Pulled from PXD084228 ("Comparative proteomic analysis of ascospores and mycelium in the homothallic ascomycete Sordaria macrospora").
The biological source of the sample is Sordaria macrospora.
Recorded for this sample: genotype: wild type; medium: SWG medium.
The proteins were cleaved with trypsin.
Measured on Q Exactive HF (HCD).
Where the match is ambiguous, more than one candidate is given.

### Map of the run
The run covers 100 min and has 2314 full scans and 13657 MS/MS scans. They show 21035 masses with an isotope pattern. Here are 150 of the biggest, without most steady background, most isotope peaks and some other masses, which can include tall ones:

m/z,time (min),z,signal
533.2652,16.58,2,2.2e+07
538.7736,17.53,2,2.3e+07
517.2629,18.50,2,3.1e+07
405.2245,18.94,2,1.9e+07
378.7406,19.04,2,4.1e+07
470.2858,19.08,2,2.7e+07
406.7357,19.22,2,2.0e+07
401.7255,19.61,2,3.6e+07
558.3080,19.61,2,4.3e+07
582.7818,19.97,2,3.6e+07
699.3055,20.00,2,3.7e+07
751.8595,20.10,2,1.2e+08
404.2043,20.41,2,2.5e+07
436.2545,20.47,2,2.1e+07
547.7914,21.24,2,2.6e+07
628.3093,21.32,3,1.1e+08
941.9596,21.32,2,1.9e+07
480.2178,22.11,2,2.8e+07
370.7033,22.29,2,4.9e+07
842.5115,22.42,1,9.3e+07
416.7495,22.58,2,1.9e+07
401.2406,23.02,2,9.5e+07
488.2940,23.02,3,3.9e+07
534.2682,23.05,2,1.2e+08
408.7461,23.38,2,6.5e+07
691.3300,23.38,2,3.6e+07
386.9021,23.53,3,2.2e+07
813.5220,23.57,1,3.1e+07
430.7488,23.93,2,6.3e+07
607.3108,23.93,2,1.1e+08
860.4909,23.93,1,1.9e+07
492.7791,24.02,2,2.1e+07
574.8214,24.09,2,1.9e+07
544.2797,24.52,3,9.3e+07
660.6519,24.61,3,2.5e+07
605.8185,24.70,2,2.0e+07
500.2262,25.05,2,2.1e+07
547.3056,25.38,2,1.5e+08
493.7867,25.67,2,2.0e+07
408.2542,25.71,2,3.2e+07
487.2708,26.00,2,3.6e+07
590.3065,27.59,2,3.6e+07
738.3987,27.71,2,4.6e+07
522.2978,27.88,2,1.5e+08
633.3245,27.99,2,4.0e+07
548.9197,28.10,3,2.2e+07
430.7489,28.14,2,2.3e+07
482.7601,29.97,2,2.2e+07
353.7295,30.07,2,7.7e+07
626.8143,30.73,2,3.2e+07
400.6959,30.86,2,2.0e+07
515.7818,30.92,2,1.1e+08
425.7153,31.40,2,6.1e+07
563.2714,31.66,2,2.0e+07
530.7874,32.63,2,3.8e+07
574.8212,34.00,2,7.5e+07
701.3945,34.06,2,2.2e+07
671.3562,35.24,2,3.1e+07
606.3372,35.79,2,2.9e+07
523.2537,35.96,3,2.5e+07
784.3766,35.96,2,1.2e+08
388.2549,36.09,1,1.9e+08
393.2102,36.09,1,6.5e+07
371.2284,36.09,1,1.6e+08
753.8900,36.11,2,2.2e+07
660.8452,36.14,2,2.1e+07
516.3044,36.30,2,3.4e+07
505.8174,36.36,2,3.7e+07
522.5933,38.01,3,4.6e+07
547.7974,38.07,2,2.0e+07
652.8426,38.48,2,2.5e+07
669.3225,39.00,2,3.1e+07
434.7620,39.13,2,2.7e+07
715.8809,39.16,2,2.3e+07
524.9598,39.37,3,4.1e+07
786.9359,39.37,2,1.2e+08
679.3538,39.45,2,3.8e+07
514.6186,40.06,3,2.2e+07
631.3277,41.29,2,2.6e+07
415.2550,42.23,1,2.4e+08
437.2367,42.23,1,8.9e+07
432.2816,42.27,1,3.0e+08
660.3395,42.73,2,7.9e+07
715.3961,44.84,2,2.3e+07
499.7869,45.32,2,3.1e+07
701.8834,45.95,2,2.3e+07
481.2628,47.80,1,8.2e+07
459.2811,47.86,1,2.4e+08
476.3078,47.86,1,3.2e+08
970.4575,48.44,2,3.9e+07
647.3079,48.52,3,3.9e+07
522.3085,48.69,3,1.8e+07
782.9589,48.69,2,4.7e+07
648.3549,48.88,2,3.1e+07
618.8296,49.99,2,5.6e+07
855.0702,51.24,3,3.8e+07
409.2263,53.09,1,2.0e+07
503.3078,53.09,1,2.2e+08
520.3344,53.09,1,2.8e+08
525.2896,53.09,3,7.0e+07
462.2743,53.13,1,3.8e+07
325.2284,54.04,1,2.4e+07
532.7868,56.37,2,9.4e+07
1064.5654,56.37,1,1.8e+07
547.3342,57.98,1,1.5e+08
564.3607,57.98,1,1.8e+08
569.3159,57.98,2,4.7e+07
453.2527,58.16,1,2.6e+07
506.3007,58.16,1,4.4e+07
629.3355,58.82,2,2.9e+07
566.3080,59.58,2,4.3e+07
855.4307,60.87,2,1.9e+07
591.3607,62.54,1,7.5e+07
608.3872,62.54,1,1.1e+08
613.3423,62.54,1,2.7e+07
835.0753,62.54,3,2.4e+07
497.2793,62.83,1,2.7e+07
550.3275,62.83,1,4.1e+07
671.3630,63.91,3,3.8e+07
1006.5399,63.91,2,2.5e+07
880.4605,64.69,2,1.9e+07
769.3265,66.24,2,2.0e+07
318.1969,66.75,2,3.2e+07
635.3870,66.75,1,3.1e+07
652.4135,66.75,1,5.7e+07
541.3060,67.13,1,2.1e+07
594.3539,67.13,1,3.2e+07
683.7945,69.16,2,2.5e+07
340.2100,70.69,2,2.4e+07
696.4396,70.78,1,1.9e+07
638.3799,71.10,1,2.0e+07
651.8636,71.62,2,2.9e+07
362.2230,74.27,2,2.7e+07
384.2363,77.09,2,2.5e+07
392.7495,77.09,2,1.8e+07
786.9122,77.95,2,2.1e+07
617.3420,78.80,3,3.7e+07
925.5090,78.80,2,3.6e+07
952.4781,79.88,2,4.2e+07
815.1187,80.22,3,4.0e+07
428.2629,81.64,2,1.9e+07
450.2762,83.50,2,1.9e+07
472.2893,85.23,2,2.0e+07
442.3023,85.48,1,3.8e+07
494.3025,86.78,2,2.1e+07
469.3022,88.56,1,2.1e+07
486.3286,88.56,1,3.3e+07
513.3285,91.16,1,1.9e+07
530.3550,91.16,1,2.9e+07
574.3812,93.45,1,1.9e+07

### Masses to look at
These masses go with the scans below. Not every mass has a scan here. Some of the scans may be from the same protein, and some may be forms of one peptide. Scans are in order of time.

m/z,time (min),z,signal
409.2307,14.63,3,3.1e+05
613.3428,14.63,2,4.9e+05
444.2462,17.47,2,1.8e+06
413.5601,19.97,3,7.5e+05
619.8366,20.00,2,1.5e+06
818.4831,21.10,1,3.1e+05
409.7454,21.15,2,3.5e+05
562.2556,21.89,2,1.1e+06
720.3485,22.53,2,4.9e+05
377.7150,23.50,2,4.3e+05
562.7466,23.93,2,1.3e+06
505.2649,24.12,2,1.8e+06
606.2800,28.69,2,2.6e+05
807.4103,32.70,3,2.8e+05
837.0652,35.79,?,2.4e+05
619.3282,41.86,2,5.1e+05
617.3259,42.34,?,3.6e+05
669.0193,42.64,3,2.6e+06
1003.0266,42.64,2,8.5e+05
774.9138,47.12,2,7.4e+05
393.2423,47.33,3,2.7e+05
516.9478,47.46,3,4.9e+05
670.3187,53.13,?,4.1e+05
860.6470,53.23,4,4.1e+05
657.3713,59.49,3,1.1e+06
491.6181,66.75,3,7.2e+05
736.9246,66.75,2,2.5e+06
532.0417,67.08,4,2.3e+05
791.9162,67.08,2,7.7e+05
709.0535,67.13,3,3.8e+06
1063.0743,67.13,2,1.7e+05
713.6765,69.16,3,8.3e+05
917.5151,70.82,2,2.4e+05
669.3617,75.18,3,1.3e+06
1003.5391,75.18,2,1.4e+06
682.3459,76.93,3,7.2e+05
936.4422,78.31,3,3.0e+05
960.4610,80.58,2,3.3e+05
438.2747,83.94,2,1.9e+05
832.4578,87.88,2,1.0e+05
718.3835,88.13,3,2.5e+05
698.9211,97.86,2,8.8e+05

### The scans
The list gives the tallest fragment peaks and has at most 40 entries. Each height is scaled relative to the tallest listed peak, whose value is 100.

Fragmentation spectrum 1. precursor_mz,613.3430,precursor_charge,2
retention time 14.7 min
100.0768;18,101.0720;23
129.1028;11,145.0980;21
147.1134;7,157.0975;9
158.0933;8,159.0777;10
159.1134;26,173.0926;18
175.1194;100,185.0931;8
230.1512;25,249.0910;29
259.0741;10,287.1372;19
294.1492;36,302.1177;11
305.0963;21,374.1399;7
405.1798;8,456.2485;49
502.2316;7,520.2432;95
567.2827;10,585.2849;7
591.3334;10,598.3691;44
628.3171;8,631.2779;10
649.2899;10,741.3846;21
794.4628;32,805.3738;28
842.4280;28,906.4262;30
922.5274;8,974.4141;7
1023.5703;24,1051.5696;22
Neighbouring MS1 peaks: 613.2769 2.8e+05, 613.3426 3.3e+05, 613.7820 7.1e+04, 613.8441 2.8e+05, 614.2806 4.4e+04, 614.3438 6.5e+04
Fragment ions:
* 101.0720 = immonium Q
* 158.0933 = y1-NH3
* 159.0777 = b2
* 175.1194 = y1
* 287.1372 = b3
* 598.3691 = y5
* 628.3171 = b6
* 794.4628 = y7-NH3
* 922.5274 = y8-NH3
* 1023.5703 = a10
* 1051.5696 = b10
Plausible peptides:
1. TGQQGRPNIVR 0.90
Source protein: tRNA-binding domain-containing protein (SMACR_01042, A0A8S8ZTN3)
Probably mixed in: ATM(ox)TGVEPEM(ox)K (2+, m/z 613.28): y1 147.1134, b2 173.0926, y2 294.1492, y4 520.2432, y5 649.2899, y7 805.3738, y8 906.4262

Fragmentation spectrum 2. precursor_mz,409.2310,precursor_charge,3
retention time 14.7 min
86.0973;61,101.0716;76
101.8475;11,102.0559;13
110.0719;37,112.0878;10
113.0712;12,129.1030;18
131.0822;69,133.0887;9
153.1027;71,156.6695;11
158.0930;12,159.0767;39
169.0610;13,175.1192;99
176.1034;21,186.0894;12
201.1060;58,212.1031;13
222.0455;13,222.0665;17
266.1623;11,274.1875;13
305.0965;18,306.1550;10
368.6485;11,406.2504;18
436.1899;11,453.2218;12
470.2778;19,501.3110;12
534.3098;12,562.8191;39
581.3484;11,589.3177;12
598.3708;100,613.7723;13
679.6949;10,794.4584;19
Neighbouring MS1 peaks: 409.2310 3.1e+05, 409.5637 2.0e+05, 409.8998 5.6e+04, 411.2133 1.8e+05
The same neutral mass as scan 1, at another charge and at about the same time. The peaks in common include scan 1's b2, y1 and y5.
Fragment ions:
* 86.0973 = immonium L/I
* 101.0716 = immonium Q
* 112.0878 = immonium R-NH3
* 131.0822 = a2
* 158.0930 = y1-NH3
* 159.0767 = b2
* 175.1192 = y1
* 186.0894 = GQ internal
* 212.1031 = PN internal
* 274.1875 = y2
* 406.2504 = y7^2
* 470.2778 = y8^2
* 501.3110 = y4
* 534.3098 = y9^2
* 562.8191 = y10^2
* 581.3484 = y5-NH3
* 598.3708 = y5
* 794.4584 = y7-NH3
Plausible peptides:
1. TGQQGRPNIVR 0.99
Source protein: tRNA-binding domain-containing protein (SMACR_01042, A0A8S8ZTN3)

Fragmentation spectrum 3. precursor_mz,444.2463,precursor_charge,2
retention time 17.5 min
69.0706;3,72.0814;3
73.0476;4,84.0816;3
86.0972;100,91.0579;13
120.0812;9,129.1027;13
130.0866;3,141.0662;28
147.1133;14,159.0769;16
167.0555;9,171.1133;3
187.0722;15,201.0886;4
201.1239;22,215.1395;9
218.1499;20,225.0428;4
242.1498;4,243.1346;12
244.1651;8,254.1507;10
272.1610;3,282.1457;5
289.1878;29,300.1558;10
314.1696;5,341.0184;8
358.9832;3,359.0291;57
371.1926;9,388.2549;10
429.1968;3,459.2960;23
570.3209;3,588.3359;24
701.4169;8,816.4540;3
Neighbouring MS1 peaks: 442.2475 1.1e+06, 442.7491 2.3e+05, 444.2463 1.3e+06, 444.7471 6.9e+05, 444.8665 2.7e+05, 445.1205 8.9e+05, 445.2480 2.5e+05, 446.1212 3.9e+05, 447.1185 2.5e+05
Fragment ions:
* 72.0814 = immonium V
* 84.0816 = immonium K-NH3
* 86.0972 = immonium L/I
* 129.1027 = y1-H2O
* 130.0866 = y1-NH3
* 147.1133 = y1
* 159.0769 = a2
* 171.1133 = AV internal
* 187.0722 = b2
* 201.0886 = EA internal
* 201.1239 = y2-NH3
* 215.1395 = IE-CO internal
* 218.1499 = y2
* 242.1498 = AVA internal
* 243.1346 = IE internal
* 272.1610 = a3
* 282.1457 = b3-H2O
* 289.1878 = y3
* 300.1558 = b3
* 314.1696 = IEA internal
* 371.1926 = EAVA internal
* 388.2549 = y4
* 429.1968 = b4
* 459.2960 = y5
* 570.3209 = y6-H2O
* 588.3359 = y6
* 701.4169 = y7
* 816.4540 = y8
Plausible peptides:
1. ADIEAVAAK 0.99
Source protein: Amidase domain-containing protein (SMACR_07005, A0A8S8ZT19)

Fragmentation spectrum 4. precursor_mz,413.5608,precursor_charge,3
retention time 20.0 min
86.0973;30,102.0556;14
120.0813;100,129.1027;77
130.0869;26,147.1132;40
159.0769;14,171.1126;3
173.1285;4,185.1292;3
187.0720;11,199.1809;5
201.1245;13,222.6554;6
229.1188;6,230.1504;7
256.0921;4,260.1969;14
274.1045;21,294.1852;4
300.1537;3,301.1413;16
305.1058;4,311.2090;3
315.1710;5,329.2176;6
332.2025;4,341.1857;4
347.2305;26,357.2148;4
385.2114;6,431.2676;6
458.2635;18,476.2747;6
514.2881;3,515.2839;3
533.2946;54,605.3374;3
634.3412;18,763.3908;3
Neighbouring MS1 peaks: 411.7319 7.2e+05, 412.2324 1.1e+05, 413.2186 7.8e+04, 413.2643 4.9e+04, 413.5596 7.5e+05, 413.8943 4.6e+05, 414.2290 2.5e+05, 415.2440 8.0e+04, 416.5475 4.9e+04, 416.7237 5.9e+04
Fragment ions:
* 86.0973 = immonium L/I
* 102.0556 = immonium E
* 120.0813 = immonium F
* 129.1027 = y1-H2O
* 130.0869 = y1-NH3
* 147.1132 = y1
* 159.0769 = TG internal
* 173.1285 = SL-CO internal
* 187.0720 = GE internal
* 201.1245 = SL internal
* 229.1188 = VE internal
* 230.1504 = b2
* 256.0921 = GES-H2O internal
* 260.1969 = y2
* 274.1045 = GES internal
* 311.2090 = b3-H2O
* 329.2176 = b3
* 347.2305 = y3
* 357.2148 = KVE internal
* 458.2635 = b4
* 476.2747 = y4
* 515.2839 = y5-H2O
* 533.2946 = y5
* 605.3374 = b5
* 634.3412 = y6
* 763.3908 = b7
Plausible peptides:
1. TKVEFTGESLK 0.99
Source protein: Vacuolar proton pump subunit B (SMACR_06242, A0A8S8ZRD6)

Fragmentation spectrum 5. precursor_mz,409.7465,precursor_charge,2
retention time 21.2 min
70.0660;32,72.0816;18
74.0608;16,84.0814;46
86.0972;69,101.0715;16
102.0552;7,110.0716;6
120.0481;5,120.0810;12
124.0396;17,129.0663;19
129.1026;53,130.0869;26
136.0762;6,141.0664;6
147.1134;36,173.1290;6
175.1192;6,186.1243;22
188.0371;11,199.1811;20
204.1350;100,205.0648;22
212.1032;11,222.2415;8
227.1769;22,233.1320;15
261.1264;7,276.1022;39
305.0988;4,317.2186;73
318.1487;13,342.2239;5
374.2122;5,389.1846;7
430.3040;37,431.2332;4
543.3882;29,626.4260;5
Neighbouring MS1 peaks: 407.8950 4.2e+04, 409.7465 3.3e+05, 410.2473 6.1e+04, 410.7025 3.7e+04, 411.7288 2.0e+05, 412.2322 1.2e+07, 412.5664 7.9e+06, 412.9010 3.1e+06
Fragment ions:
* 84.0814 = immonium K-NH3
* 86.0972 = immonium L/I
* 101.0715 = a2
* 129.0663 = b2
* 129.1026 = y1-H2O
* 130.0869 = y1-NH3
* 147.1134 = y1
* 186.1243 = y2-H2O
* 199.1811 = II-CO internal
* 204.1350 = y2
* 205.0648 = GM(ox) internal
* 212.1032 = b3-CH4SO
* 227.1769 = II internal
* 233.1320 = M(ox)I-CO internal
* 261.1264 = M(ox)I internal
* 276.1022 = b3
* 317.2186 = y3
* 318.1487 = GM(ox)I internal
* 374.2122 = M(ox)II internal
* 389.1846 = b4
* 430.3040 = y4
* 431.2332 = GM(ox)II internal
* 543.3882 = y5
* 626.4260 = y6-CH4SO
Plausible peptides:
1. AGM(ox)IILGK 0.99
Source protein: Amidase domain-containing protein (SMACR_07005, A0A8S8ZT19)

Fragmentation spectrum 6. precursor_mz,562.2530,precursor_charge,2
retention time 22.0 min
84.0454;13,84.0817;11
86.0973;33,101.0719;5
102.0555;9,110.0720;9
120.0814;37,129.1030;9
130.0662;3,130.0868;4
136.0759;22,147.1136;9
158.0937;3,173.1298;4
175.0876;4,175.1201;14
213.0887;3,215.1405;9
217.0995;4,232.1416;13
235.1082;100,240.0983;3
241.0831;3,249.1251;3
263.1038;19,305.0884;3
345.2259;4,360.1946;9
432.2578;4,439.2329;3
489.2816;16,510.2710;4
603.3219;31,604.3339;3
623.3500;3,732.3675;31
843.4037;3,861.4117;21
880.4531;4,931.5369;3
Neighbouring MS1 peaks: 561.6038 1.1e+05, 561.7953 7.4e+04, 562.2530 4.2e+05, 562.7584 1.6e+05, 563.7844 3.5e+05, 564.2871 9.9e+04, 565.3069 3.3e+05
Fragment ions:
* 84.0454 = immonium E-H2O
* 86.0973 = immonium L/I
* 102.0555 = immonium E
* 120.0814 = immonium F
* 158.0937 = y1-NH3
* 175.1201 = y1
* 232.1416 = y2
* 235.1082 = a2
* 263.1038 = b2
* 345.2259 = y3
* 432.2578 = y4
* 489.2816 = y5
* 603.3219 = y6
* 732.3675 = y7
* 843.4037 = y8-H2O
* 861.4117 = y8
Plausible peptides:
1. DFEENGSLGR 0.99
Source protein: Vacuolar proton pump subunit B (SMACR_06242, A0A8S8ZRD6)
Probably mixed in: LEQEIATYR (2+, m/z 561.79): y3 439.2329, y4 510.2710, y5 623.3500, y7 880.4531

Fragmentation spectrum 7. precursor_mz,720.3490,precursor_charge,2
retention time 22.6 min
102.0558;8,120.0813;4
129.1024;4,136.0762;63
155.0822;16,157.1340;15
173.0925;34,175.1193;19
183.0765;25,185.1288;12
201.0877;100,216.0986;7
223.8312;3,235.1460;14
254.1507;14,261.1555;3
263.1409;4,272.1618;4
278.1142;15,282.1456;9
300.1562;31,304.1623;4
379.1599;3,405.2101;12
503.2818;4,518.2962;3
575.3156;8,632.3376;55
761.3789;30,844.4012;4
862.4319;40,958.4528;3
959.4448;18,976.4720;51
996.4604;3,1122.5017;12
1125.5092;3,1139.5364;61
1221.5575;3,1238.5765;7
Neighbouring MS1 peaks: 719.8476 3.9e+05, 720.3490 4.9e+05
Fragment ions:
* 102.0558 = a1
* 136.0762 = immonium Y
* 173.0925 = a2
* 175.1193 = y1
* 183.0765 = b2-H2O
* 201.0877 = b2
* 216.0986 = NT internal
* 235.1460 = VY-CO internal
* 263.1409 = VY internal
* 272.1618 = a3
* 278.1142 = YN internal
* 282.1456 = b3-H2O
* 300.1562 = b3
* 304.1623 = y2
* 379.1599 = YNT internal
* 405.2101 = y3
* 518.2962 = y4
* 575.3156 = y5
* 632.3376 = y6
* 761.3789 = y7
* 862.4319 = y8
* 958.4528 = y9-H2O
* 959.4448 = y9-NH3
* 976.4720 = y9
* 1122.5017 = y10-NH3
* 1139.5364 = y10
Plausible peptides:
1. EAVYNTEGGLTER picked at isotope +1 0.99
Source protein: pyridoxal kinase (SMACR_04882, A0A8S8ZXR6)

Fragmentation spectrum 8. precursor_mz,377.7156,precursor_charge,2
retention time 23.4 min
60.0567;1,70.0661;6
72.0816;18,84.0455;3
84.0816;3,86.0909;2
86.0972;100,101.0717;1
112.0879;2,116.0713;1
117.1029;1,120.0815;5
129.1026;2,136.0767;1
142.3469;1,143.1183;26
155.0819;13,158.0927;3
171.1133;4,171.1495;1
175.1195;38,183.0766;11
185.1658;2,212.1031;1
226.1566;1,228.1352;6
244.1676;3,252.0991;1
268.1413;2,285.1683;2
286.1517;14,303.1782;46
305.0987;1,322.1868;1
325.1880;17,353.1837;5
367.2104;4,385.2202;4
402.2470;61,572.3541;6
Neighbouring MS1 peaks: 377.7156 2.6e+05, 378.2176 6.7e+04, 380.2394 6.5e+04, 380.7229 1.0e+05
Fragment ions:
* 72.0816 = immonium V
* 84.0455 = a1
* 86.0972 = immonium L/I
* 101.0717 = immonium Q
* 112.0879 = immonium R-NH3
* 143.1183 = GL-CO internal
* 155.0819 = a2
* 158.0927 = y1-NH3
* 171.1133 = GL internal
* 175.1195 = y1
* 183.0766 = b2
* 212.1031 = a3
* 228.1352 = VQ internal
* 285.1683 = y2-H2O
* 286.1517 = y2-NH3
* 303.1782 = y2
* 325.1880 = a4
* 353.1837 = b4
* 385.2202 = y3-NH3
* 402.2470 = y3
* 572.3541 = y5
Plausible peptides:
1. (pyro)-QAGLVQR 0.99
Source protein: Vacuolar proton pump subunit B (SMACR_06242, A0A8S8ZRD6)

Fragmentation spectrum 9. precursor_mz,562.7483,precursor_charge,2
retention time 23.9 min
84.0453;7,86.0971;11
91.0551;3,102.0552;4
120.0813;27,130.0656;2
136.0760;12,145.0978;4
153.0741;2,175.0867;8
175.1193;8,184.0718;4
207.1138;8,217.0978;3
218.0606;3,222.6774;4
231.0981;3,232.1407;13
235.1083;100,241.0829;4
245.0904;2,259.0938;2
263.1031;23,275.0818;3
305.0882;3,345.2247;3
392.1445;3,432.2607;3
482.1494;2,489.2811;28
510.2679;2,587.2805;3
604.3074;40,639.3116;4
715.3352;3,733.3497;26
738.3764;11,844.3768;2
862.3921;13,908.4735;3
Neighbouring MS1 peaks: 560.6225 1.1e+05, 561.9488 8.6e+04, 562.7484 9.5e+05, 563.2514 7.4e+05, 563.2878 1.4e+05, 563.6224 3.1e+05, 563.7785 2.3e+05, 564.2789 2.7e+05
Compared with scan 6, this peptide measures about 0.99 Da heavier. Recurring here: that scan's b2, y1, y2, y3, y4 and y5. Shifted by that mass: that scan's y6 to 604.3074, y7 to 733.3497, y8 to 862.3921.
Fragment ions:
* 84.0453 = immonium E-H2O
* 86.0971 = immonium L/I
* 102.0552 = immonium E
* 120.0813 = immonium F
* 175.1193 = y1
* 231.0981 = EE-CO internal
* 232.1407 = y2
* 235.1083 = a2
* 241.0829 = EE-H2O internal
* 245.0904 = b2-H2O
* 259.0938 = EE internal
* 263.1031 = b2
* 345.2247 = y3
* 392.1445 = b3
* 432.2607 = y4
* 489.2811 = y5
* 587.2805 = y6-NH3
* 604.3074 = y6
* 715.3352 = y7-H2O
* 733.3497 = y7
* 844.3768 = y8-H2O
* 862.3921 = y8
Plausible peptides:
1. DFEEN(deam)GSLGR 0.99
Source protein: Vacuolar proton pump subunit B (SMACR_06242, A0A8S8ZRD6)

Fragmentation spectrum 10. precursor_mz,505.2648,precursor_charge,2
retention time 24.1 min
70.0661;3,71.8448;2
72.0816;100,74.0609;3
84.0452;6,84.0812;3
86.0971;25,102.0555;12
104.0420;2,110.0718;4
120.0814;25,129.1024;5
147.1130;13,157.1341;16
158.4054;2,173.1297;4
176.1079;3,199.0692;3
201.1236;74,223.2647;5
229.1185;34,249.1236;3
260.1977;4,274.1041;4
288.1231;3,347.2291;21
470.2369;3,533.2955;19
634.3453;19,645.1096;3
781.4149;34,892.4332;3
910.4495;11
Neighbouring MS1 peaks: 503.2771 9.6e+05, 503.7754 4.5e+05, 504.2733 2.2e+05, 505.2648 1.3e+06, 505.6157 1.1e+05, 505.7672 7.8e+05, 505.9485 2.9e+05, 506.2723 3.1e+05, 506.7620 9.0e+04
Relative to scan 4, the neutral mass is about 229.15 Da lighter. The peaks in common include that scan's y1, y2, y3, y5 and y6. Moved by the same mass: that scan's b4 to 229.1185 (b2 here).
Fragment ions:
* 72.0816 = immonium V
* 74.0609 = immonium T
* 84.0452 = immonium E-H2O
* 84.0812 = immonium K-NH3
* 86.0971 = immonium L/I
* 102.0555 = immonium E
* 120.0814 = immonium F
* 129.1024 = y1-H2O
* 147.1130 = y1
* 201.1236 = a2
* 229.1185 = b2
* 249.1236 = FT internal
* 260.1977 = y2
* 274.1041 = GES internal
* 347.2291 = y3
* 533.2955 = y5
* 634.3453 = y6
* 781.4149 = y7
* 892.4332 = y8-H2O
* 910.4495 = y8
Plausible peptides:
1. VEFTGESLK 0.99
Source protein: Vacuolar proton pump subunit B (SMACR_06242, A0A8S8ZRD6)

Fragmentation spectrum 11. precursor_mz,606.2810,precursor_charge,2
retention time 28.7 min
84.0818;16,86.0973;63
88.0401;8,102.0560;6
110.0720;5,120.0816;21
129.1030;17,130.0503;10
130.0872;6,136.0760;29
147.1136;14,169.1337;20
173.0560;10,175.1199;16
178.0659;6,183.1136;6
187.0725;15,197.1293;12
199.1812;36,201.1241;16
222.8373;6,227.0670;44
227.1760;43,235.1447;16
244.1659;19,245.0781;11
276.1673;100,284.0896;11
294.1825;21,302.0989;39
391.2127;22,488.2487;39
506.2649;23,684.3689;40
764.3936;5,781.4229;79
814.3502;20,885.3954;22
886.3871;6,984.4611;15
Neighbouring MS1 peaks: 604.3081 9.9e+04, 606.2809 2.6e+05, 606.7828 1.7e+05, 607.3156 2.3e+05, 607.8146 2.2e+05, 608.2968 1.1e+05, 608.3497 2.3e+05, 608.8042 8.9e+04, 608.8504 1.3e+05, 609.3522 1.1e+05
Fragment ions:
* 88.0401 = immonium D
* 102.0560 = a1
* 130.0503 = b1
* 169.1337 = PV-CO internal
* 173.0560 = DG internal
* 175.1199 = y1
* 187.0725 = GE internal
* 197.1293 = PV internal
* 227.0670 = b2-H2O
* 245.0781 = b2
* 276.1673 = y2
* 284.0896 = b3-H2O
* 294.1825 = PPV internal
* 302.0989 = b3
* 391.2127 = y7^2
* 488.2487 = y4
* 506.2649 = PPVPD internal
* 684.3689 = y6
* 764.3936 = y7-NH3
* 781.4229 = y7
Plausible peptides:
1. (ac)-SDGEPPVPDTR 0.99
Source protein: pyridoxal kinase (SMACR_04882, A0A8S8ZXR6)

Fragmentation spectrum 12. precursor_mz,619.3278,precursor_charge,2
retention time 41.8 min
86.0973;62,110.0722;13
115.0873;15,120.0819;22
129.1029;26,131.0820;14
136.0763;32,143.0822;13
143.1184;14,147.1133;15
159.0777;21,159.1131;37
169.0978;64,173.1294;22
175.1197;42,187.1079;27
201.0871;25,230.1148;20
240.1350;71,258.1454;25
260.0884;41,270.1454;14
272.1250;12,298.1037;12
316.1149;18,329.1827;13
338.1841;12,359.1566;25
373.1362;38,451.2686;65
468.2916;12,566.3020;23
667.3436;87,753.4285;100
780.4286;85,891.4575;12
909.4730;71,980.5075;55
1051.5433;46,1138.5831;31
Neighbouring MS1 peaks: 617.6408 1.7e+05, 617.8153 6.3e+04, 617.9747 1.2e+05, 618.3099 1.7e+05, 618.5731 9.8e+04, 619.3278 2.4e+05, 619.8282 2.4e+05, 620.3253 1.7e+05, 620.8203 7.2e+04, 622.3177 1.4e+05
Fragment ions:
* 86.0973 = immonium L/I
* 115.0873 = AA-CO internal
* 131.0820 = SA-CO internal
* 136.0763 = immonium Y
* 143.0822 = AA internal
* 159.0777 = SA internal
* 159.1131 = a2
* 169.0978 = b2-H2O
* 175.1197 = y1
* 187.1079 = b2
* 201.0871 = AE internal
* 230.1148 = SAA internal
* 240.1350 = b3-H2O
* 258.1454 = b3
* 272.1250 = AAE internal
* 329.1827 = b4
* 338.1841 = y2
* 359.1566 = SAAE internal
* 451.2686 = y3
* 566.3020 = y4
* 667.3436 = y5
* 780.4286 = y6
* 891.4575 = y7-H2O
* 909.4730 = y7
* 980.5075 = y8
* 1051.5433 = y9
* 1138.5831 = y10
Plausible peptides:
1. VSAAEITDLYR 0.99
Source protein: pyridoxal kinase (SMACR_04882, A0A8S8ZXR6)

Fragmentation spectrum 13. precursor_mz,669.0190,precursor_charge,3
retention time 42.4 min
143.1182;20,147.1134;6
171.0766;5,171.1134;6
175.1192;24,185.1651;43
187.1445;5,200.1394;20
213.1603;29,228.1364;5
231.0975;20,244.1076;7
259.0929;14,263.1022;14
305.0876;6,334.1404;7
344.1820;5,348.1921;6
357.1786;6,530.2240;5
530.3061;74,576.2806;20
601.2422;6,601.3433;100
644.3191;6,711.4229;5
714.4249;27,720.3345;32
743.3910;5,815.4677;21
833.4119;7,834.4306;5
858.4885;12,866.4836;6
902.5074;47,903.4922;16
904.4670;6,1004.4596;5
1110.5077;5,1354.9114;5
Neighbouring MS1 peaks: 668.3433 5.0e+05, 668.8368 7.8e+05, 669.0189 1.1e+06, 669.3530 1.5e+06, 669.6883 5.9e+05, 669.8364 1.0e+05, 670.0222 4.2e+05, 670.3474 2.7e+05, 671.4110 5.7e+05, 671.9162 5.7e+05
Fragment ions:
* 175.1192 = y1
* 185.1651 = a2
* 200.1394 = QV-CO internal
* 213.1603 = b2
* 228.1364 = QV internal
* 231.0975 = TE internal
* 530.3061 = y5
* 601.3433 = y6
* 644.3191 = b7
* 714.4249 = y7
* 743.3910 = b8
* 815.4677 = y8
* 902.5074 = y9
* 1004.4596 = b10
Plausible peptides:
1. LVTESGGVC(cam)TVSTLAGAQVR 0.99
Source protein: tRNA-binding domain-containing protein (SMACR_01042, A0A8S8ZTN3)

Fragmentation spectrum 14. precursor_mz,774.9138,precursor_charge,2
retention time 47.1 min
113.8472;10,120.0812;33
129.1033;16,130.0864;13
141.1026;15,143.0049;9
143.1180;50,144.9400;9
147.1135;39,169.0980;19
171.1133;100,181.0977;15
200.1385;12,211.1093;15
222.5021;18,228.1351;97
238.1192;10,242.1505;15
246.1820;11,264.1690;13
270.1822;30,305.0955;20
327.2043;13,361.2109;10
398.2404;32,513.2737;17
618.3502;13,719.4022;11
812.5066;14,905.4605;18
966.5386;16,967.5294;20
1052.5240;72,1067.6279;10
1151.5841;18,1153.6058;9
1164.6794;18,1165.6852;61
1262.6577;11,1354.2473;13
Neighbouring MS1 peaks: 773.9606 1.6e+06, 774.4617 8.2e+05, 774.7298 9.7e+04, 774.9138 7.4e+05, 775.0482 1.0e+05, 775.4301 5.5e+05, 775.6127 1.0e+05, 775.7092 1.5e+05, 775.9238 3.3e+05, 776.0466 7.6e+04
Fragment ions:
* 120.0812 = immonium F
* 129.1033 = y1-H2O
* 130.0864 = y1-NH3
* 143.1180 = a2
* 147.1135 = y1
* 171.1133 = b2
* 200.1385 = VQ-CO internal
* 228.1351 = VQ internal
* 246.1820 = y2
* 270.1822 = b3
* 327.2043 = VVQ internal
* 361.2109 = y3
* 398.2404 = b4
* 618.3502 = y6
* 719.4022 = y7
* 905.4605 = y9
* 1052.5240 = y10
Plausible peptides:
1. AVVQVFEGTSGIDVK 0.90
Source protein: Vacuolar proton pump subunit B (SMACR_06242, A0A8S8ZRD6)

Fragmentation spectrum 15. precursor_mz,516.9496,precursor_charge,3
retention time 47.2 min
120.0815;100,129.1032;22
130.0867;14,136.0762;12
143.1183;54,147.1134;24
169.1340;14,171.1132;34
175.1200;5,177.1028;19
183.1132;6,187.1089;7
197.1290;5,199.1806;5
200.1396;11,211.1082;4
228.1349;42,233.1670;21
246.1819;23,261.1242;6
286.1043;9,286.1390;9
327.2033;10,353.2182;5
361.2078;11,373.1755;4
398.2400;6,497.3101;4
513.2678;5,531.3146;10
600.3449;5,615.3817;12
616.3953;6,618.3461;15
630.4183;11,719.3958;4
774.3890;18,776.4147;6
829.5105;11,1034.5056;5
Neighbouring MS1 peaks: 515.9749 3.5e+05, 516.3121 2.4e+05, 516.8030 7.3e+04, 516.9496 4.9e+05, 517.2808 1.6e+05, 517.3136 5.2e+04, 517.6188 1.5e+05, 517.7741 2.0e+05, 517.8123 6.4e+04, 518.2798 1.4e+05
The same neutral mass as scan 14, in a different charge state and at about the same time. The peaks in common include that scan's b2, b4, y1, y2, y3, y6 and y7.
Fragment ions:
* 120.0815 = immonium F
* 129.1032 = y1-H2O
* 130.0867 = y1-NH3
* 143.1183 = a2
* 147.1134 = y1
* 171.1132 = b2
* 200.1396 = VQ-CO internal
* 228.1349 = VQ internal
* 246.1819 = y2
* 286.1390 = GID internal
* 327.2033 = VVQ internal
* 361.2078 = y3
* 373.1755 = SGID internal
* 398.2400 = b4
* 497.3101 = b5
* 531.3146 = y5
* 618.3461 = y6
* 719.3958 = y7
* 776.4147 = y8
Plausible peptides:
1. AVVQVFEGTSGIDVK 0.99
Source protein: Vacuolar proton pump subunit B (SMACR_06242, A0A8S8ZRD6)

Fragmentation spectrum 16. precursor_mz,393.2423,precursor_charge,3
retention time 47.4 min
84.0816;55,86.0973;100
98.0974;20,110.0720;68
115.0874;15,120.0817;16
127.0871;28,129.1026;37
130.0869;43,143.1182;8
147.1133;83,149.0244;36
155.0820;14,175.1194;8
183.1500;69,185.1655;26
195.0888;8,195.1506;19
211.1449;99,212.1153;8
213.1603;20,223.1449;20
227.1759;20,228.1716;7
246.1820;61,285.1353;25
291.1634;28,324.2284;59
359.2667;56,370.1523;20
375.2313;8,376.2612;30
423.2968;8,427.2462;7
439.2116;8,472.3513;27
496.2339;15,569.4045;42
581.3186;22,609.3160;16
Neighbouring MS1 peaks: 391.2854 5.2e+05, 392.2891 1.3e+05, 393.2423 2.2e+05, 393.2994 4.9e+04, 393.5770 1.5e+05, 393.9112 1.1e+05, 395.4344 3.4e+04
Fragment ions:
* 84.0816 = immonium K-NH3
* 86.0973 = immonium L/I
* 110.0720 = immonium H
* 120.0817 = immonium F
* 127.0871 = a2
* 129.1026 = y1-H2O
* 130.0869 = y1-NH3
* 147.1133 = y1
* 155.0820 = b2
* 183.1500 = IP-CO internal
* 185.1655 = IV-CO internal
* 195.0888 = HG internal
* 211.1449 = IP internal
* 213.1603 = IV internal
* 227.1759 = II internal
* 228.1716 = y2-H2O
* 246.1820 = y2
* 285.1353 = FH internal
* 324.2284 = IPI internal
* 359.2667 = y3
* 423.2968 = PIIV internal
* 439.2116 = b4
* 472.3513 = y4
* 496.2339 = b5
* 569.4045 = y5
* 581.3186 = a6
* 609.3160 = b6
Plausible peptides:
1. GPFHGIPIIVK 0.99
Source protein: Amidase domain-containing protein (SMACR_07005, A0A8S8ZT19)

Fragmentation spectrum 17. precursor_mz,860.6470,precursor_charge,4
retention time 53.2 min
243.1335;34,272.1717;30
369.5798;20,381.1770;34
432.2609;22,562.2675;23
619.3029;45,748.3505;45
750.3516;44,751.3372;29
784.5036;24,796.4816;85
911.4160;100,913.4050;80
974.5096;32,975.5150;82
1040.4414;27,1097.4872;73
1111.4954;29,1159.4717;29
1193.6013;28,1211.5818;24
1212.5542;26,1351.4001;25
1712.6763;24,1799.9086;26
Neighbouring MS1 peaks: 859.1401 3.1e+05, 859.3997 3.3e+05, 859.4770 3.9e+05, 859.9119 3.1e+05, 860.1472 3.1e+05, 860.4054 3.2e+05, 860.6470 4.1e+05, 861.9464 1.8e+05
Fragment ions:
* 619.3029 = y5
* 748.3505 = y6
* 750.3516 = b7
* 911.4160 = y7
* 913.4050 = b8
* 1040.4414 = y8
* 1111.4954 = y9
* 1212.5542 = y10
Plausible peptides:
1. HPEADSLYVSTIAVGDAPGTEDTAEYEGQVC(cam)R picked at isotope +2 0.90
Source protein: tRNA-binding domain-containing protein (SMACR_01042, A0A8S8ZTN3)

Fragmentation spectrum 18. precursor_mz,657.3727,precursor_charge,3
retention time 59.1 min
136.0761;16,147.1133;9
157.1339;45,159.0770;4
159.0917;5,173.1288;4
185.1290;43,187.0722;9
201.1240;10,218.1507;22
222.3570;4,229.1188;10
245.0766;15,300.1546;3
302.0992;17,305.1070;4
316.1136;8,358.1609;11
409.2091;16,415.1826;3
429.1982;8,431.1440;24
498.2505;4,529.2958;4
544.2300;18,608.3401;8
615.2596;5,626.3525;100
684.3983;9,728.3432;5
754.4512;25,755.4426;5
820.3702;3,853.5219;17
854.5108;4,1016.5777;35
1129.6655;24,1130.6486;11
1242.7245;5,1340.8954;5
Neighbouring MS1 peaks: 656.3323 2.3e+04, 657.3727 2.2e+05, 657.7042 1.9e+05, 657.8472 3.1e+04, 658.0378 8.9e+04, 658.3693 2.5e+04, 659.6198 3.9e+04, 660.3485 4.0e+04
Fragment ions:
* 136.0761 = immonium Y
* 147.1133 = y1
* 157.1339 = a2
* 159.0770 = DA-CO internal
* 185.1290 = b2
* 187.0722 = DA internal
* 201.1240 = y2-NH3
* 218.1507 = y2
* 229.1188 = ID internal
* 245.0766 = DE internal
* 300.1546 = AID internal
* 302.0992 = DAD internal
* 316.1136 = ADE internal
* 358.1609 = DEI internal
* 409.2091 = PPVD internal
* 415.1826 = IDAD internal
* 429.1982 = ADEI internal
* 431.1440 = DADE internal
* 529.2958 = y5
* 608.3401 = y6-H2O
* 626.3525 = y6
* 728.3432 = b7
* 754.4512 = y7
* 853.5219 = y8
* 1016.5777 = y9
* 1129.6655 = y10
Plausible peptides:
1. IAIDADEILYVKPPVDAK 0.99
Source protein: tRNA-binding domain-containing protein (SMACR_01042, A0A8S8ZTN3)

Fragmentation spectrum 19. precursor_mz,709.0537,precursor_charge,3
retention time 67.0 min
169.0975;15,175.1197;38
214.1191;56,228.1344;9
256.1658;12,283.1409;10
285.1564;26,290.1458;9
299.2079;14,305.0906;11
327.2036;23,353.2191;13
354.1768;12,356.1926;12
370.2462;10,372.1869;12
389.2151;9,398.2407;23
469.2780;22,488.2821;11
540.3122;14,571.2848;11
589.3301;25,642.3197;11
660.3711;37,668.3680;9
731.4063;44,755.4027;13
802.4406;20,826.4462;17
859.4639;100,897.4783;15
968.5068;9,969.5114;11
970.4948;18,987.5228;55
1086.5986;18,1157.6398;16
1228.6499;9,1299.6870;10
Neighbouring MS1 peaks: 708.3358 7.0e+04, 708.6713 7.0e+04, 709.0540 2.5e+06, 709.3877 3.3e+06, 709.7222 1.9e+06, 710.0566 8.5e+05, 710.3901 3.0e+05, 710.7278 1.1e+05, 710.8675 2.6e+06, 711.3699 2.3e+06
Fragment ions:
* 175.1197 = y1
* 214.1191 = b3
* 228.1344 = VQ internal
* 256.1658 = AAL internal
* 285.1564 = VQG internal
* 290.1458 = y2
* 299.2079 = a4
* 327.2036 = b4
* 356.1926 = AVQG internal
* 370.2462 = a5
* 372.1869 = y3-NH3
* 389.2151 = y3
* 398.2407 = b5
* 469.2780 = b6
* 488.2821 = y4
* 540.3122 = b7
* 589.3301 = y5
* 660.3711 = y6
* 668.3680 = b8
* 731.4063 = y7
* 755.4027 = b9
* 802.4406 = y8
* 826.4462 = b10
* 859.4639 = y9
* 897.4783 = b11
* 968.5068 = b12
* 969.5114 = y10-H2O
* 970.4948 = y10-NH3
* 987.5228 = y10
* 1086.5986 = y11
* 1157.6398 = y12
* 1228.6499 = y13
* 1299.6870 = y14
Plausible peptides:
1. AAALAAAQSAAAAVQGAAATVVDR 0.99
Source protein: tRNA-binding domain-containing protein (SMACR_01042, A0A8S8ZTN3)

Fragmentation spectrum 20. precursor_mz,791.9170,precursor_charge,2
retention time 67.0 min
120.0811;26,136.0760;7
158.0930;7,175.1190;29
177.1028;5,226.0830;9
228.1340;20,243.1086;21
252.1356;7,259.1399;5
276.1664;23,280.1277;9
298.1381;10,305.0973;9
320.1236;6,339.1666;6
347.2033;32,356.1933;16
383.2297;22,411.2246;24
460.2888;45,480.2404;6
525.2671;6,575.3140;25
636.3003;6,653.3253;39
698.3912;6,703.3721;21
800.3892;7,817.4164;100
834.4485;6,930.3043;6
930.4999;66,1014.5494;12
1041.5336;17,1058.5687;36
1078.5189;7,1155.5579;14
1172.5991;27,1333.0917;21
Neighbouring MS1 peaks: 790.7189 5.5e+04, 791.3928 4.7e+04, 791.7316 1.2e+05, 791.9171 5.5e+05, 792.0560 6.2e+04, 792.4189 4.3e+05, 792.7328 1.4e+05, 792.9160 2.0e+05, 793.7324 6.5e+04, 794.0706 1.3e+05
Fragment ions:
* 158.0930 = y1-NH3
* 175.1190 = y1
* 228.1340 = LN internal
* 243.1086 = NQ internal
* 259.1399 = y2-NH3
* 276.1664 = y2
* 280.1277 = b3-H2O
* 298.1381 = b3
* 347.2033 = y3
* 356.1933 = LNQ internal
* 383.2297 = a4
* 411.2246 = b4
* 460.2888 = y4
* 525.2671 = b5
* 575.3140 = y5
* 636.3003 = b6-NH3
* 653.3253 = b6
* 703.3721 = y6
* 800.3892 = y7-NH3
* 817.4164 = y7
* 930.4999 = y8
* 1041.5336 = y9-NH3
* 1172.5991 = y10
Plausible peptides:
1. (pyro)-QSVLNQLNQDLATR 0.99
Source protein: tRNA-binding domain-containing protein (SMACR_01042, A0A8S8ZTN3)

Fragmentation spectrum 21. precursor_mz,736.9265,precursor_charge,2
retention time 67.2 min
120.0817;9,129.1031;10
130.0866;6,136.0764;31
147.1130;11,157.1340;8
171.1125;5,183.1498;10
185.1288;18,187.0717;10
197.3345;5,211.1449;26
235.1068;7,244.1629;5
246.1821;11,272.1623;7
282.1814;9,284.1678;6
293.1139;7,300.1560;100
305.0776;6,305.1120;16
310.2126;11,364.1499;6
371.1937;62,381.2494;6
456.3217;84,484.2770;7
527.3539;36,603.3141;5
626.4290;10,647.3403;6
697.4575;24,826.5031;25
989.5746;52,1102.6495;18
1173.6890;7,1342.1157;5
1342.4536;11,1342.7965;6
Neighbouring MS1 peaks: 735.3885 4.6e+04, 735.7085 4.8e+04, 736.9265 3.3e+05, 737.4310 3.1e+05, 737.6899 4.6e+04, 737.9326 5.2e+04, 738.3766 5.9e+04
Fragment ions:
* 129.1031 = y1-H2O
* 130.0866 = y1-NH3
* 136.0764 = immonium Y
* 147.1130 = y1
* 157.1340 = IA-CO internal
* 171.1125 = AV internal
* 183.1498 = PL-CO internal
* 185.1288 = IA internal
* 187.0717 = b2
* 211.1449 = PL internal
* 246.1821 = y2
* 272.1623 = a3
* 282.1814 = APL internal
* 293.1139 = YE internal
* 300.1560 = b3
* 310.2126 = PLV internal
* 364.1499 = YEA internal
* 371.1937 = b4
* 381.2494 = VAPL internal
* 456.3217 = y4
* 484.2770 = b5
* 527.3539 = y5
* 626.4290 = y6
* 647.3403 = b6
* 697.4575 = y7
* 826.5031 = y8
* 989.5746 = y9
* 1102.6495 = y10
* 1173.6890 = y11
Plausible peptides:
1. ADIAIYEAVAPLVK 0.99
Source protein: tRNA-binding domain-containing protein (SMACR_01042, A0A8S8ZTN3)

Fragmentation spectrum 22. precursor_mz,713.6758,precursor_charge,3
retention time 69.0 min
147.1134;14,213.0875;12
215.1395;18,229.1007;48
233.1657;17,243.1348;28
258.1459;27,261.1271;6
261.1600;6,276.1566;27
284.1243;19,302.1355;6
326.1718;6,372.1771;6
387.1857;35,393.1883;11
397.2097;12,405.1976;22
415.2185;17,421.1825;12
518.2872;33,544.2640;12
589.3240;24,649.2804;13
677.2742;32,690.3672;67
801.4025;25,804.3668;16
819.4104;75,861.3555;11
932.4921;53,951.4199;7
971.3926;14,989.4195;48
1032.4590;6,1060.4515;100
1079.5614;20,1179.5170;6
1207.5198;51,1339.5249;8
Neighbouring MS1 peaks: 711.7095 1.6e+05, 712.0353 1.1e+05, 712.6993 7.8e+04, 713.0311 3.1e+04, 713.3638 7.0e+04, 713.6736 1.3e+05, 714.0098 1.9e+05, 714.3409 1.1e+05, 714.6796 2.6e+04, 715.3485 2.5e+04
Fragment ions:
* 147.1134 = y1
* 215.1395 = LE-CO internal
* 229.1007 = a2
* 233.1657 = FL-CO internal
* 243.1348 = LE internal
* 258.1459 = y2-H2O
* 261.1600 = FL internal
* 276.1566 = y2
* 284.1243 = PAD internal
* 302.1355 = ETA internal
* 372.1771 = LEE internal
* 387.1857 = y3-H2O
* 397.2097 = LPAD internal
* 405.1976 = y3
* 415.2185 = LETA internal
* 421.1825 = PADH internal
* 518.2872 = y4
* 589.3240 = y5
* 649.2804 = a6
* 677.2742 = b6
* 690.3672 = y6
* 801.4025 = y7-H2O
* 819.4104 = y7
* 861.3555 = b8
* 932.4921 = y8
* 971.3926 = b9-H2O
* 989.4195 = b9
* 1032.4590 = a10
* 1060.4515 = b10
* 1079.5614 = y9
* 1207.5198 = b11
Plausible peptides:
1. C(pyrocam)LPADHPSQAFLETALEEK 0.70
Source protein: Amidase domain-containing protein (SMACR_07005, A0A8S8ZT19), if the peptide is right

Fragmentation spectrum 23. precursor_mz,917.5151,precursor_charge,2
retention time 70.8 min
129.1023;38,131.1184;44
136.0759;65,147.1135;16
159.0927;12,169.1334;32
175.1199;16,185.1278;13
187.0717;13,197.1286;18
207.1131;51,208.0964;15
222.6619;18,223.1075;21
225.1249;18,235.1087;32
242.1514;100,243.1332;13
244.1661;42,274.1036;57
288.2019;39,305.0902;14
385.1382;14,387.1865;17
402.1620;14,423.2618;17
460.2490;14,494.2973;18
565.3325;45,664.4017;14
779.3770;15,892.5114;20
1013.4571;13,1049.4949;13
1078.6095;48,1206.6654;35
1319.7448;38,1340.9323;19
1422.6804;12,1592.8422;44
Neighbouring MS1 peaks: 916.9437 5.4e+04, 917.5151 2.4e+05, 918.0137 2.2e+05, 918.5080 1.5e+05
Fragment ions:
* 129.1023 = y1-H2O
* 136.0759 = immonium Y
* 147.1135 = y1
* 187.0717 = GE internal
* 207.1131 = AY-CO internal
* 225.1249 = b2-NH3
* 235.1087 = AY internal
* 242.1514 = b2
* 243.1332 = EL internal
* 274.1036 = SGE internal
* 387.1865 = SGEL internal
* 402.1620 = QSGE internal
* 423.2618 = y3
* 494.2973 = y4
* 565.3325 = y5
* 664.4017 = y6
* 892.5114 = y8
* 1078.6095 = y10
* 1206.6654 = y11
* 1319.7448 = y12
* 1592.8422 = y15
Plausible peptides:
1. LQSGELQSVDLVAAYLK 0.90
Source protein: Amidase domain-containing protein (SMACR_07005, A0A8S8ZT19)

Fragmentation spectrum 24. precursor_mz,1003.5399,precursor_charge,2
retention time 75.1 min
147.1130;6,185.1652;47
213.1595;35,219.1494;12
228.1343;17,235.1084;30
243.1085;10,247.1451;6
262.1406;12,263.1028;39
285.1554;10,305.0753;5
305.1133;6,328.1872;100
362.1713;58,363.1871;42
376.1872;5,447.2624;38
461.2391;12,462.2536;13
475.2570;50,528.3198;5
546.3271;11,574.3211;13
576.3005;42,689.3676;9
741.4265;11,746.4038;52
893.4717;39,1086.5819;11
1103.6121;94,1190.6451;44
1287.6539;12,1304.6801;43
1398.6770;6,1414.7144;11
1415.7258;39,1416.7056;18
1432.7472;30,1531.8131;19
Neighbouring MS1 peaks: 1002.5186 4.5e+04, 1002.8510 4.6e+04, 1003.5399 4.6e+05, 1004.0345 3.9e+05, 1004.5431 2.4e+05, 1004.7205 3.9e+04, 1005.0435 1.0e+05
Fragment ions:
* 147.1130 = y1
* 185.1652 = a2
* 213.1595 = b2
* 219.1494 = FV-CO internal
* 228.1343 = VQ internal
* 235.1084 = DF-CO internal
* 243.1085 = QN internal
* 247.1451 = FV internal
* 262.1406 = y2
* 263.1028 = DF internal
* 285.1554 = GLN internal
* 328.1872 = b3
* 362.1713 = VDF internal
* 363.1871 = y3
* 447.2624 = a4
* 461.2391 = VDFV internal
* 462.2536 = y4
* 475.2570 = b4
* 528.3198 = PLFGL internal
* 546.3271 = a5
* 574.3211 = b5
* 576.3005 = y5
* 746.4038 = y7
* 893.4717 = y8
* 1086.5819 = y10-NH3
* 1103.6121 = y10
* 1190.6451 = y11
* 1287.6539 = y12-NH3
* 1304.6801 = y12
* 1415.7258 = y13-NH3
* 1432.7472 = y13
* 1531.8131 = y14
Plausible peptides:
1. LVDFVQNSPLFGLNVTDK 0.99
Source protein: tRNA-binding domain-containing protein (SMACR_01042, A0A8S8ZTN3)

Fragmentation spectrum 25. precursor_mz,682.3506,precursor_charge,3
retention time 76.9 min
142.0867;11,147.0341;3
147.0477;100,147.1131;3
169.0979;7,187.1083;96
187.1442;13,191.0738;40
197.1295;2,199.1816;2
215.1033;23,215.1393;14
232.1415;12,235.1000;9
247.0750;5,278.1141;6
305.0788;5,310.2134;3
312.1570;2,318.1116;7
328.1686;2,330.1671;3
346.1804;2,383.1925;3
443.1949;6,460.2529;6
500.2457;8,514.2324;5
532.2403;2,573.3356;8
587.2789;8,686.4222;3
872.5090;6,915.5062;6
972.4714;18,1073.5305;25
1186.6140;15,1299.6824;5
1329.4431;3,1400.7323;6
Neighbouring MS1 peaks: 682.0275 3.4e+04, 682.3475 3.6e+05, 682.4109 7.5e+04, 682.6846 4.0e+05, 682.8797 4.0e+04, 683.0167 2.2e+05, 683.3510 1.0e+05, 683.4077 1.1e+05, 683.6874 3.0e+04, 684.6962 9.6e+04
Fragment ions:
* 147.1131 = y1
* 187.1083 = a2
* 187.1442 = LT-CO internal
* 197.1295 = LT-H2O internal
* 215.1033 = b2
* 215.1393 = LT internal
* 247.0750 = DM internal
* 318.1116 = ADM internal
* 328.1686 = MLT-H2O internal
* 346.1804 = MLT internal
* 500.2457 = y4
* 587.2789 = y5
* 972.4714 = y9
* 1073.5305 = y10
* 1186.6140 = y11
* 1299.6824 = y12
* 1400.7323 = y13
Plausible peptides:
1. DVADMLTLLTGTNLSHESK 0.99
Source protein: Amidase domain-containing protein (SMACR_07005, A0A8S8ZT19)

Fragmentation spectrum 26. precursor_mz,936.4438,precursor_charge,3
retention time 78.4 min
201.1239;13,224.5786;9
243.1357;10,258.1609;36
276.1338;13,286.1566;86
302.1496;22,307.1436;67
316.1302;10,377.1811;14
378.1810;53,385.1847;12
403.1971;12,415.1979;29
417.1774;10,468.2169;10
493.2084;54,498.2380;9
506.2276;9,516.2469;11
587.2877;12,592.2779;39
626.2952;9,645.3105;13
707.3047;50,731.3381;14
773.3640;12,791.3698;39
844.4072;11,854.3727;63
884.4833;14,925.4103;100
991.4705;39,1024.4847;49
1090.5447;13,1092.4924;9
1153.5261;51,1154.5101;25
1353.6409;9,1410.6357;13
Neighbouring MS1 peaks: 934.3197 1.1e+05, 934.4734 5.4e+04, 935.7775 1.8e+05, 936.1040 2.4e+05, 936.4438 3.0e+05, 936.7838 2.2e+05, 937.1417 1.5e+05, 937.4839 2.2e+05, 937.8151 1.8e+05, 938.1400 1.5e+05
Fragment ions:
* 201.1239 = SL internal
* 243.1357 = LE internal
* 258.1609 = a2
* 276.1338 = FQ internal
* 286.1566 = b2
* 302.1496 = PGF internal
* 307.1436 = y2
* 316.1302 = WE internal
* 377.1811 = TFQ internal
* 378.1810 = y3
* 403.1971 = PGFT internal
* 415.1979 = b3
* 417.1774 = WET internal
* 493.2084 = y4
* 498.2380 = b4-H2O
* 506.2276 = ETFQ internal
* 516.2469 = b4
* 592.2779 = y5
* 645.3105 = b5-H2O
* 707.3047 = y6
* 773.3640 = b6-H2O
* 791.3698 = b6
* 854.3727 = y7
* 925.4103 = y8
* 1024.4847 = y9
* 1153.5261 = y10
* 1353.6409 = y12
Plausible peptides:
1. VWETFQPGFTTTGSLEVAFDVDAC(cam)K picked at isotope +2 0.99
Source protein: tRNA-binding domain-containing protein (SMACR_01042, A0A8S8ZTN3)

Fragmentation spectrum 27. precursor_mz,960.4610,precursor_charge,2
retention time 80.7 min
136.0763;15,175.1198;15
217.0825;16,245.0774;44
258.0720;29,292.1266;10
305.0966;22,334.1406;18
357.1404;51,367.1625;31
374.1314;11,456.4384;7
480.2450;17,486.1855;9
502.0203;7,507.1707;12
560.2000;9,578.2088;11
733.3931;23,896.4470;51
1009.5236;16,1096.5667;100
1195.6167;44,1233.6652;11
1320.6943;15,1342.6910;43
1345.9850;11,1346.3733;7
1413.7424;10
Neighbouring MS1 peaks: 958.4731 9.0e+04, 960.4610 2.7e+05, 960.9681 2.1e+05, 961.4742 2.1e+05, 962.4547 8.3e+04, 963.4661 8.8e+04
Fragment ions:
* 136.0763 = immonium Y
* 175.1198 = y1
* 217.0825 = a2
* 245.0774 = b2
* 334.1406 = FDA internal
* 374.1314 = b3-H2O
* 507.1707 = b4
* 560.2000 = b5-H2O
* 578.2088 = b5
* 733.3931 = y6
* 896.4470 = y7
* 1009.5236 = y8
* 1096.5667 = y9
* 1195.6167 = y10
* 1342.6910 = y11
* 1413.7424 = y12
Plausible peptides:
1. DEFDAFVSLYETSQIR 0.99
Source protein: Amidase domain-containing protein (SMACR_07005, A0A8S8ZT19)

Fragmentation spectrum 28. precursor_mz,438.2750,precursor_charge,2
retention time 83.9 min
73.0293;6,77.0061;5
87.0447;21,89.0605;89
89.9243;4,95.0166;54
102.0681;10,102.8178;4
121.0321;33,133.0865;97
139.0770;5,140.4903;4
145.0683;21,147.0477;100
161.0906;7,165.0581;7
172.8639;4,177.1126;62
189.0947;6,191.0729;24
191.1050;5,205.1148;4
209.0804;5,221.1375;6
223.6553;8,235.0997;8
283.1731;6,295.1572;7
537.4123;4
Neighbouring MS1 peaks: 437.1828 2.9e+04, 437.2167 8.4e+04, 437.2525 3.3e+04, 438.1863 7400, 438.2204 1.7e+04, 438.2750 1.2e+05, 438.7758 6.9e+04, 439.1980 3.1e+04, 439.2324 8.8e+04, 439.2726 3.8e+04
Fragment ions: no ion series assigned
Plausible peptides: none found

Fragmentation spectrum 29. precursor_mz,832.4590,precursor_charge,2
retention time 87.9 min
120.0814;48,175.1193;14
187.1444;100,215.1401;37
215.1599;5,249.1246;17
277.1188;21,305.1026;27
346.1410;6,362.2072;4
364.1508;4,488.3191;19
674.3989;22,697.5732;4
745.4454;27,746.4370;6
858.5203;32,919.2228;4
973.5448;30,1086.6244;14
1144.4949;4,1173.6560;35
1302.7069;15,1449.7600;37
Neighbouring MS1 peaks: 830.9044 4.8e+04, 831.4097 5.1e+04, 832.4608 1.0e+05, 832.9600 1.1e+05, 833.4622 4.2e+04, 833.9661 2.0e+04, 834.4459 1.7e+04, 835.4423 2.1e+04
Fragment ions:
* 120.0814 = immonium F
* 175.1193 = y1
* 187.1444 = a2
* 215.1401 = b2
* 249.1246 = FE-CO internal
* 277.1188 = FE internal
* 346.1410 = FES-H2O internal
* 362.2072 = b3
* 364.1508 = FES internal
* 488.3191 = y4
* 674.3989 = y5
* 745.4454 = y6
* 858.5203 = y7
* 973.5448 = y8
* 1086.6244 = y9
* 1173.6560 = y10
* 1302.7069 = y11
* 1449.7600 = y12
Plausible peptides:
1. TIFESLDLAWSLLR 0.99
Source protein: Vacuolar proton pump subunit B (SMACR_06242, A0A8S8ZRD6)

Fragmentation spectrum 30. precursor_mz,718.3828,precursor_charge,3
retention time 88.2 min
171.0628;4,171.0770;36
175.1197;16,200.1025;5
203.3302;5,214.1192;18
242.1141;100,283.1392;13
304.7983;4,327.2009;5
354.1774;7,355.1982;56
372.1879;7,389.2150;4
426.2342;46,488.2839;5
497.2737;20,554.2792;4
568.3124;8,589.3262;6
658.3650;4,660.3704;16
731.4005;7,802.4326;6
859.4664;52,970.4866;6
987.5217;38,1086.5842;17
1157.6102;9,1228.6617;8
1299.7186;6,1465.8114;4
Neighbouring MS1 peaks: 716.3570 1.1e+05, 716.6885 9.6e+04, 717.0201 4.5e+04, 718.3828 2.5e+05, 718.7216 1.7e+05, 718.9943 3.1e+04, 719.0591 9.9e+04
Compared with scan 19, the neutral mass is about 27.99 Da heavier. Recurring here: that scan's y5, y6, y7, y8, y9, y10, y11 and y13. Moved by the same mass: that scan's b3 to 242.1141, b4 to 355.1982, b5 to 426.2342, b6 to 497.2737, b7 to 568.3124.
Fragment ions:
* 171.0770 = b2
* 175.1197 = y1
* 200.1025 = AQ internal
* 214.1192 = a3
* 242.1141 = b3
* 327.2009 = a4
* 355.1982 = b4
* 372.1879 = y3-NH3
* 389.2150 = y3
* 426.2342 = b5
* 488.2839 = y4
* 497.2737 = b6
* 568.3124 = b7
* 589.3262 = y5
* 660.3704 = y6
* 731.4005 = y7
* 802.4326 = y8
* 859.4664 = y9
* 970.4866 = y10-NH3
* 987.5217 = y10
* 1086.5842 = y11
* 1157.6102 = y12
* 1228.6617 = y13
* 1299.7186 = y14
Plausible peptides:
1. (fo)-AAALAAAQSAAAAVQGAAATVVDR 0.90
Source protein: tRNA-binding domain-containing protein (SMACR_01042, A0A8S8ZTN3)

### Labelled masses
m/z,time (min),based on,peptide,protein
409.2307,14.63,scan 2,TGQQGRPNIVR,tRNA-binding domain-containing protein (A0A8S8ZTN3)
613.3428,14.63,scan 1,TGQQGRPNIVR,tRNA-binding domain-containing protein (A0A8S8ZTN3)
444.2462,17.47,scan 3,ADIEAVAAK,Amidase domain-containing protein (A0A8S8ZT19)
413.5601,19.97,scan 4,TKVEFTGESLK,Vacuolar proton pump subunit B (A0A8S8ZRD6)
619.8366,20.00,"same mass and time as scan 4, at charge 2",TKVEFTGESLK,Vacuolar proton pump subunit B (A0A8S8ZRD6)
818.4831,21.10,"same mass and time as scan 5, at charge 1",AGM(ox)IILGK,Amidase domain-containing protein (A0A8S8ZT19)
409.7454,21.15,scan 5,AGM(ox)IILGK,Amidase domain-containing protein (A0A8S8ZT19)
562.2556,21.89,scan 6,DFEENGSLGR,Vacuolar proton pump subunit B (A0A8S8ZRD6)
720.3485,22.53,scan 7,EAVYNTEGGLTER picked at isotope +1,pyridoxal kinase (A0A8S8ZXR6)
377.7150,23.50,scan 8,(pyro)-QAGLVQR,Vacuolar proton pump subunit B (A0A8S8ZRD6)
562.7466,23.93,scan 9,DFEEN(deam)GSLGR,Vacuolar proton pump subunit B (A0A8S8ZRD6)
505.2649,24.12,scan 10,VEFTGESLK,Vacuolar proton pump subunit B (A0A8S8ZRD6)
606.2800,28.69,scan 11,(ac)-SDGEPPVPDTR,pyridoxal kinase (A0A8S8ZXR6)
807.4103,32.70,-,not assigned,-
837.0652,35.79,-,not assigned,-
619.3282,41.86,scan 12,VSAAEITDLYR,pyridoxal kinase (A0A8S8ZXR6)
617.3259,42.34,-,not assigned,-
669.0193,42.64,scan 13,LVTESGGVC(cam)TVSTLAGAQVR,tRNA-binding domain-containing protein (A0A8S8ZTN3)
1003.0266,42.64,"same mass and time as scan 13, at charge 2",LVTESGGVC(cam)TVSTLAGAQVR,tRNA-binding domain-containing protein (A0A8S8ZTN3)
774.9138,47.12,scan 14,AVVQVFEGTSGIDVK,Vacuolar proton pump subunit B (A0A8S8ZRD6)
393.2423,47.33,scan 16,GPFHGIPIIVK,Amidase domain-containing protein (A0A8S8ZT19)
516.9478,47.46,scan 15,AVVQVFEGTSGIDVK,Vacuolar proton pump subunit B (A0A8S8ZRD6)
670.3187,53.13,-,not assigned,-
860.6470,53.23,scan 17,HPEADSLYVSTIAVGDAPGTEDTAEYEGQVC(cam)R picked at isotope +2,tRNA-binding domain-containing protein (A0A8S8ZTN3)
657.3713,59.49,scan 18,IAIDADEILYVKPPVDAK,tRNA-binding domain-containing protein (A0A8S8ZTN3)
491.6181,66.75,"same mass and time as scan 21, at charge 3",ADIAIYEAVAPLVK,tRNA-binding domain-containing protein (A0A8S8ZTN3)
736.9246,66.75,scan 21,ADIAIYEAVAPLVK,tRNA-binding domain-containing protein (A0A8S8ZTN3)
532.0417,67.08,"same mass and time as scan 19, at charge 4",AAALAAAQSAAAAVQGAAATVVDR,tRNA-binding domain-containing protein (A0A8S8ZTN3)
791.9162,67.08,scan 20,(pyro)-QSVLNQLNQDLATR,tRNA-binding domain-containing protein (A0A8S8ZTN3)
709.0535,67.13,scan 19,AAALAAAQSAAAAVQGAAATVVDR,tRNA-binding domain-containing protein (A0A8S8ZTN3)
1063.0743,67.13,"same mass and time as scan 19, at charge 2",AAALAAAQSAAAAVQGAAATVVDR,tRNA-binding domain-containing protein (A0A8S8ZTN3)
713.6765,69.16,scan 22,C(pyrocam)LPADHPSQAFLETALEEK (uncertain),"Amidase domain-containing protein (A0A8S8ZT19), if the peptide is right"
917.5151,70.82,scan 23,LQSGELQSVDLVAAYLK,Amidase domain-containing protein (A0A8S8ZT19)
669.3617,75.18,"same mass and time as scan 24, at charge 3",LVDFVQNSPLFGLNVTDK,tRNA-binding domain-containing protein (A0A8S8ZTN3)
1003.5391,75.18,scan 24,LVDFVQNSPLFGLNVTDK,tRNA-binding domain-containing protein (A0A8S8ZTN3)
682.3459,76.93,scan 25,DVADMLTLLTGTNLSHESK,Amidase domain-containing protein (A0A8S8ZT19)
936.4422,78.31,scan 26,VWETFQPGFTTTGSLEVAFDVDAC(cam)K picked at isotope +2,tRNA-binding domain-containing protein (A0A8S8ZTN3)
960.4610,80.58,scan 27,DEFDAFVSLYETSQIR,Amidase domain-containing protein (A0A8S8ZT19)
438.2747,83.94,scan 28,not assigned,-
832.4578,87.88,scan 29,TIFESLDLAWSLLR,Vacuolar proton pump subunit B (A0A8S8ZRD6)
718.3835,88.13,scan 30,(fo)-AAALAAAQSAAAAVQGAAATVVDR,tRNA-binding domain-containing protein (A0A8S8ZTN3)
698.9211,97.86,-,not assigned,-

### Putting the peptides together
- Scans 1, 2, 13, 17, 18, 19, 20, 21, 24, 26 and 30: 9 peptides of tRNA-binding domain-containing protein (SMACR_01042, A0A8S8ZTN3). These scans cover residues 34-47, 58-71, 79-125, 136-159, 235-266, 359-383 and 397-416 of its 416 residues.
- Scans 3, 5, 16, 23, 25 and 27: 6 peptides of Amidase domain-containing protein (SMACR_07005, A0A8S8ZT19). These scans cover residues 96-112, 154-164, 202-209, 326-344, 379-387 and 429-444 of its 582 residues. Scan 22 may belong here too.
- Scans 4, 6, 8, 9, 10, 14, 15 and 29: 6 peptides of Vacuolar proton pump subunit B (SMACR_06242, A0A8S8ZRD6). These scans cover residues 65-79, 81-91, 180-186, 222-231 and 447-460 of its 514 residues.
- Scans 7, 11 and 12: 3 peptides of pyridoxal kinase (SMACR_04882, A0A8S8ZXR6). These scans cover residues 2-12, 63-73 and 286-298 of its 455 residues.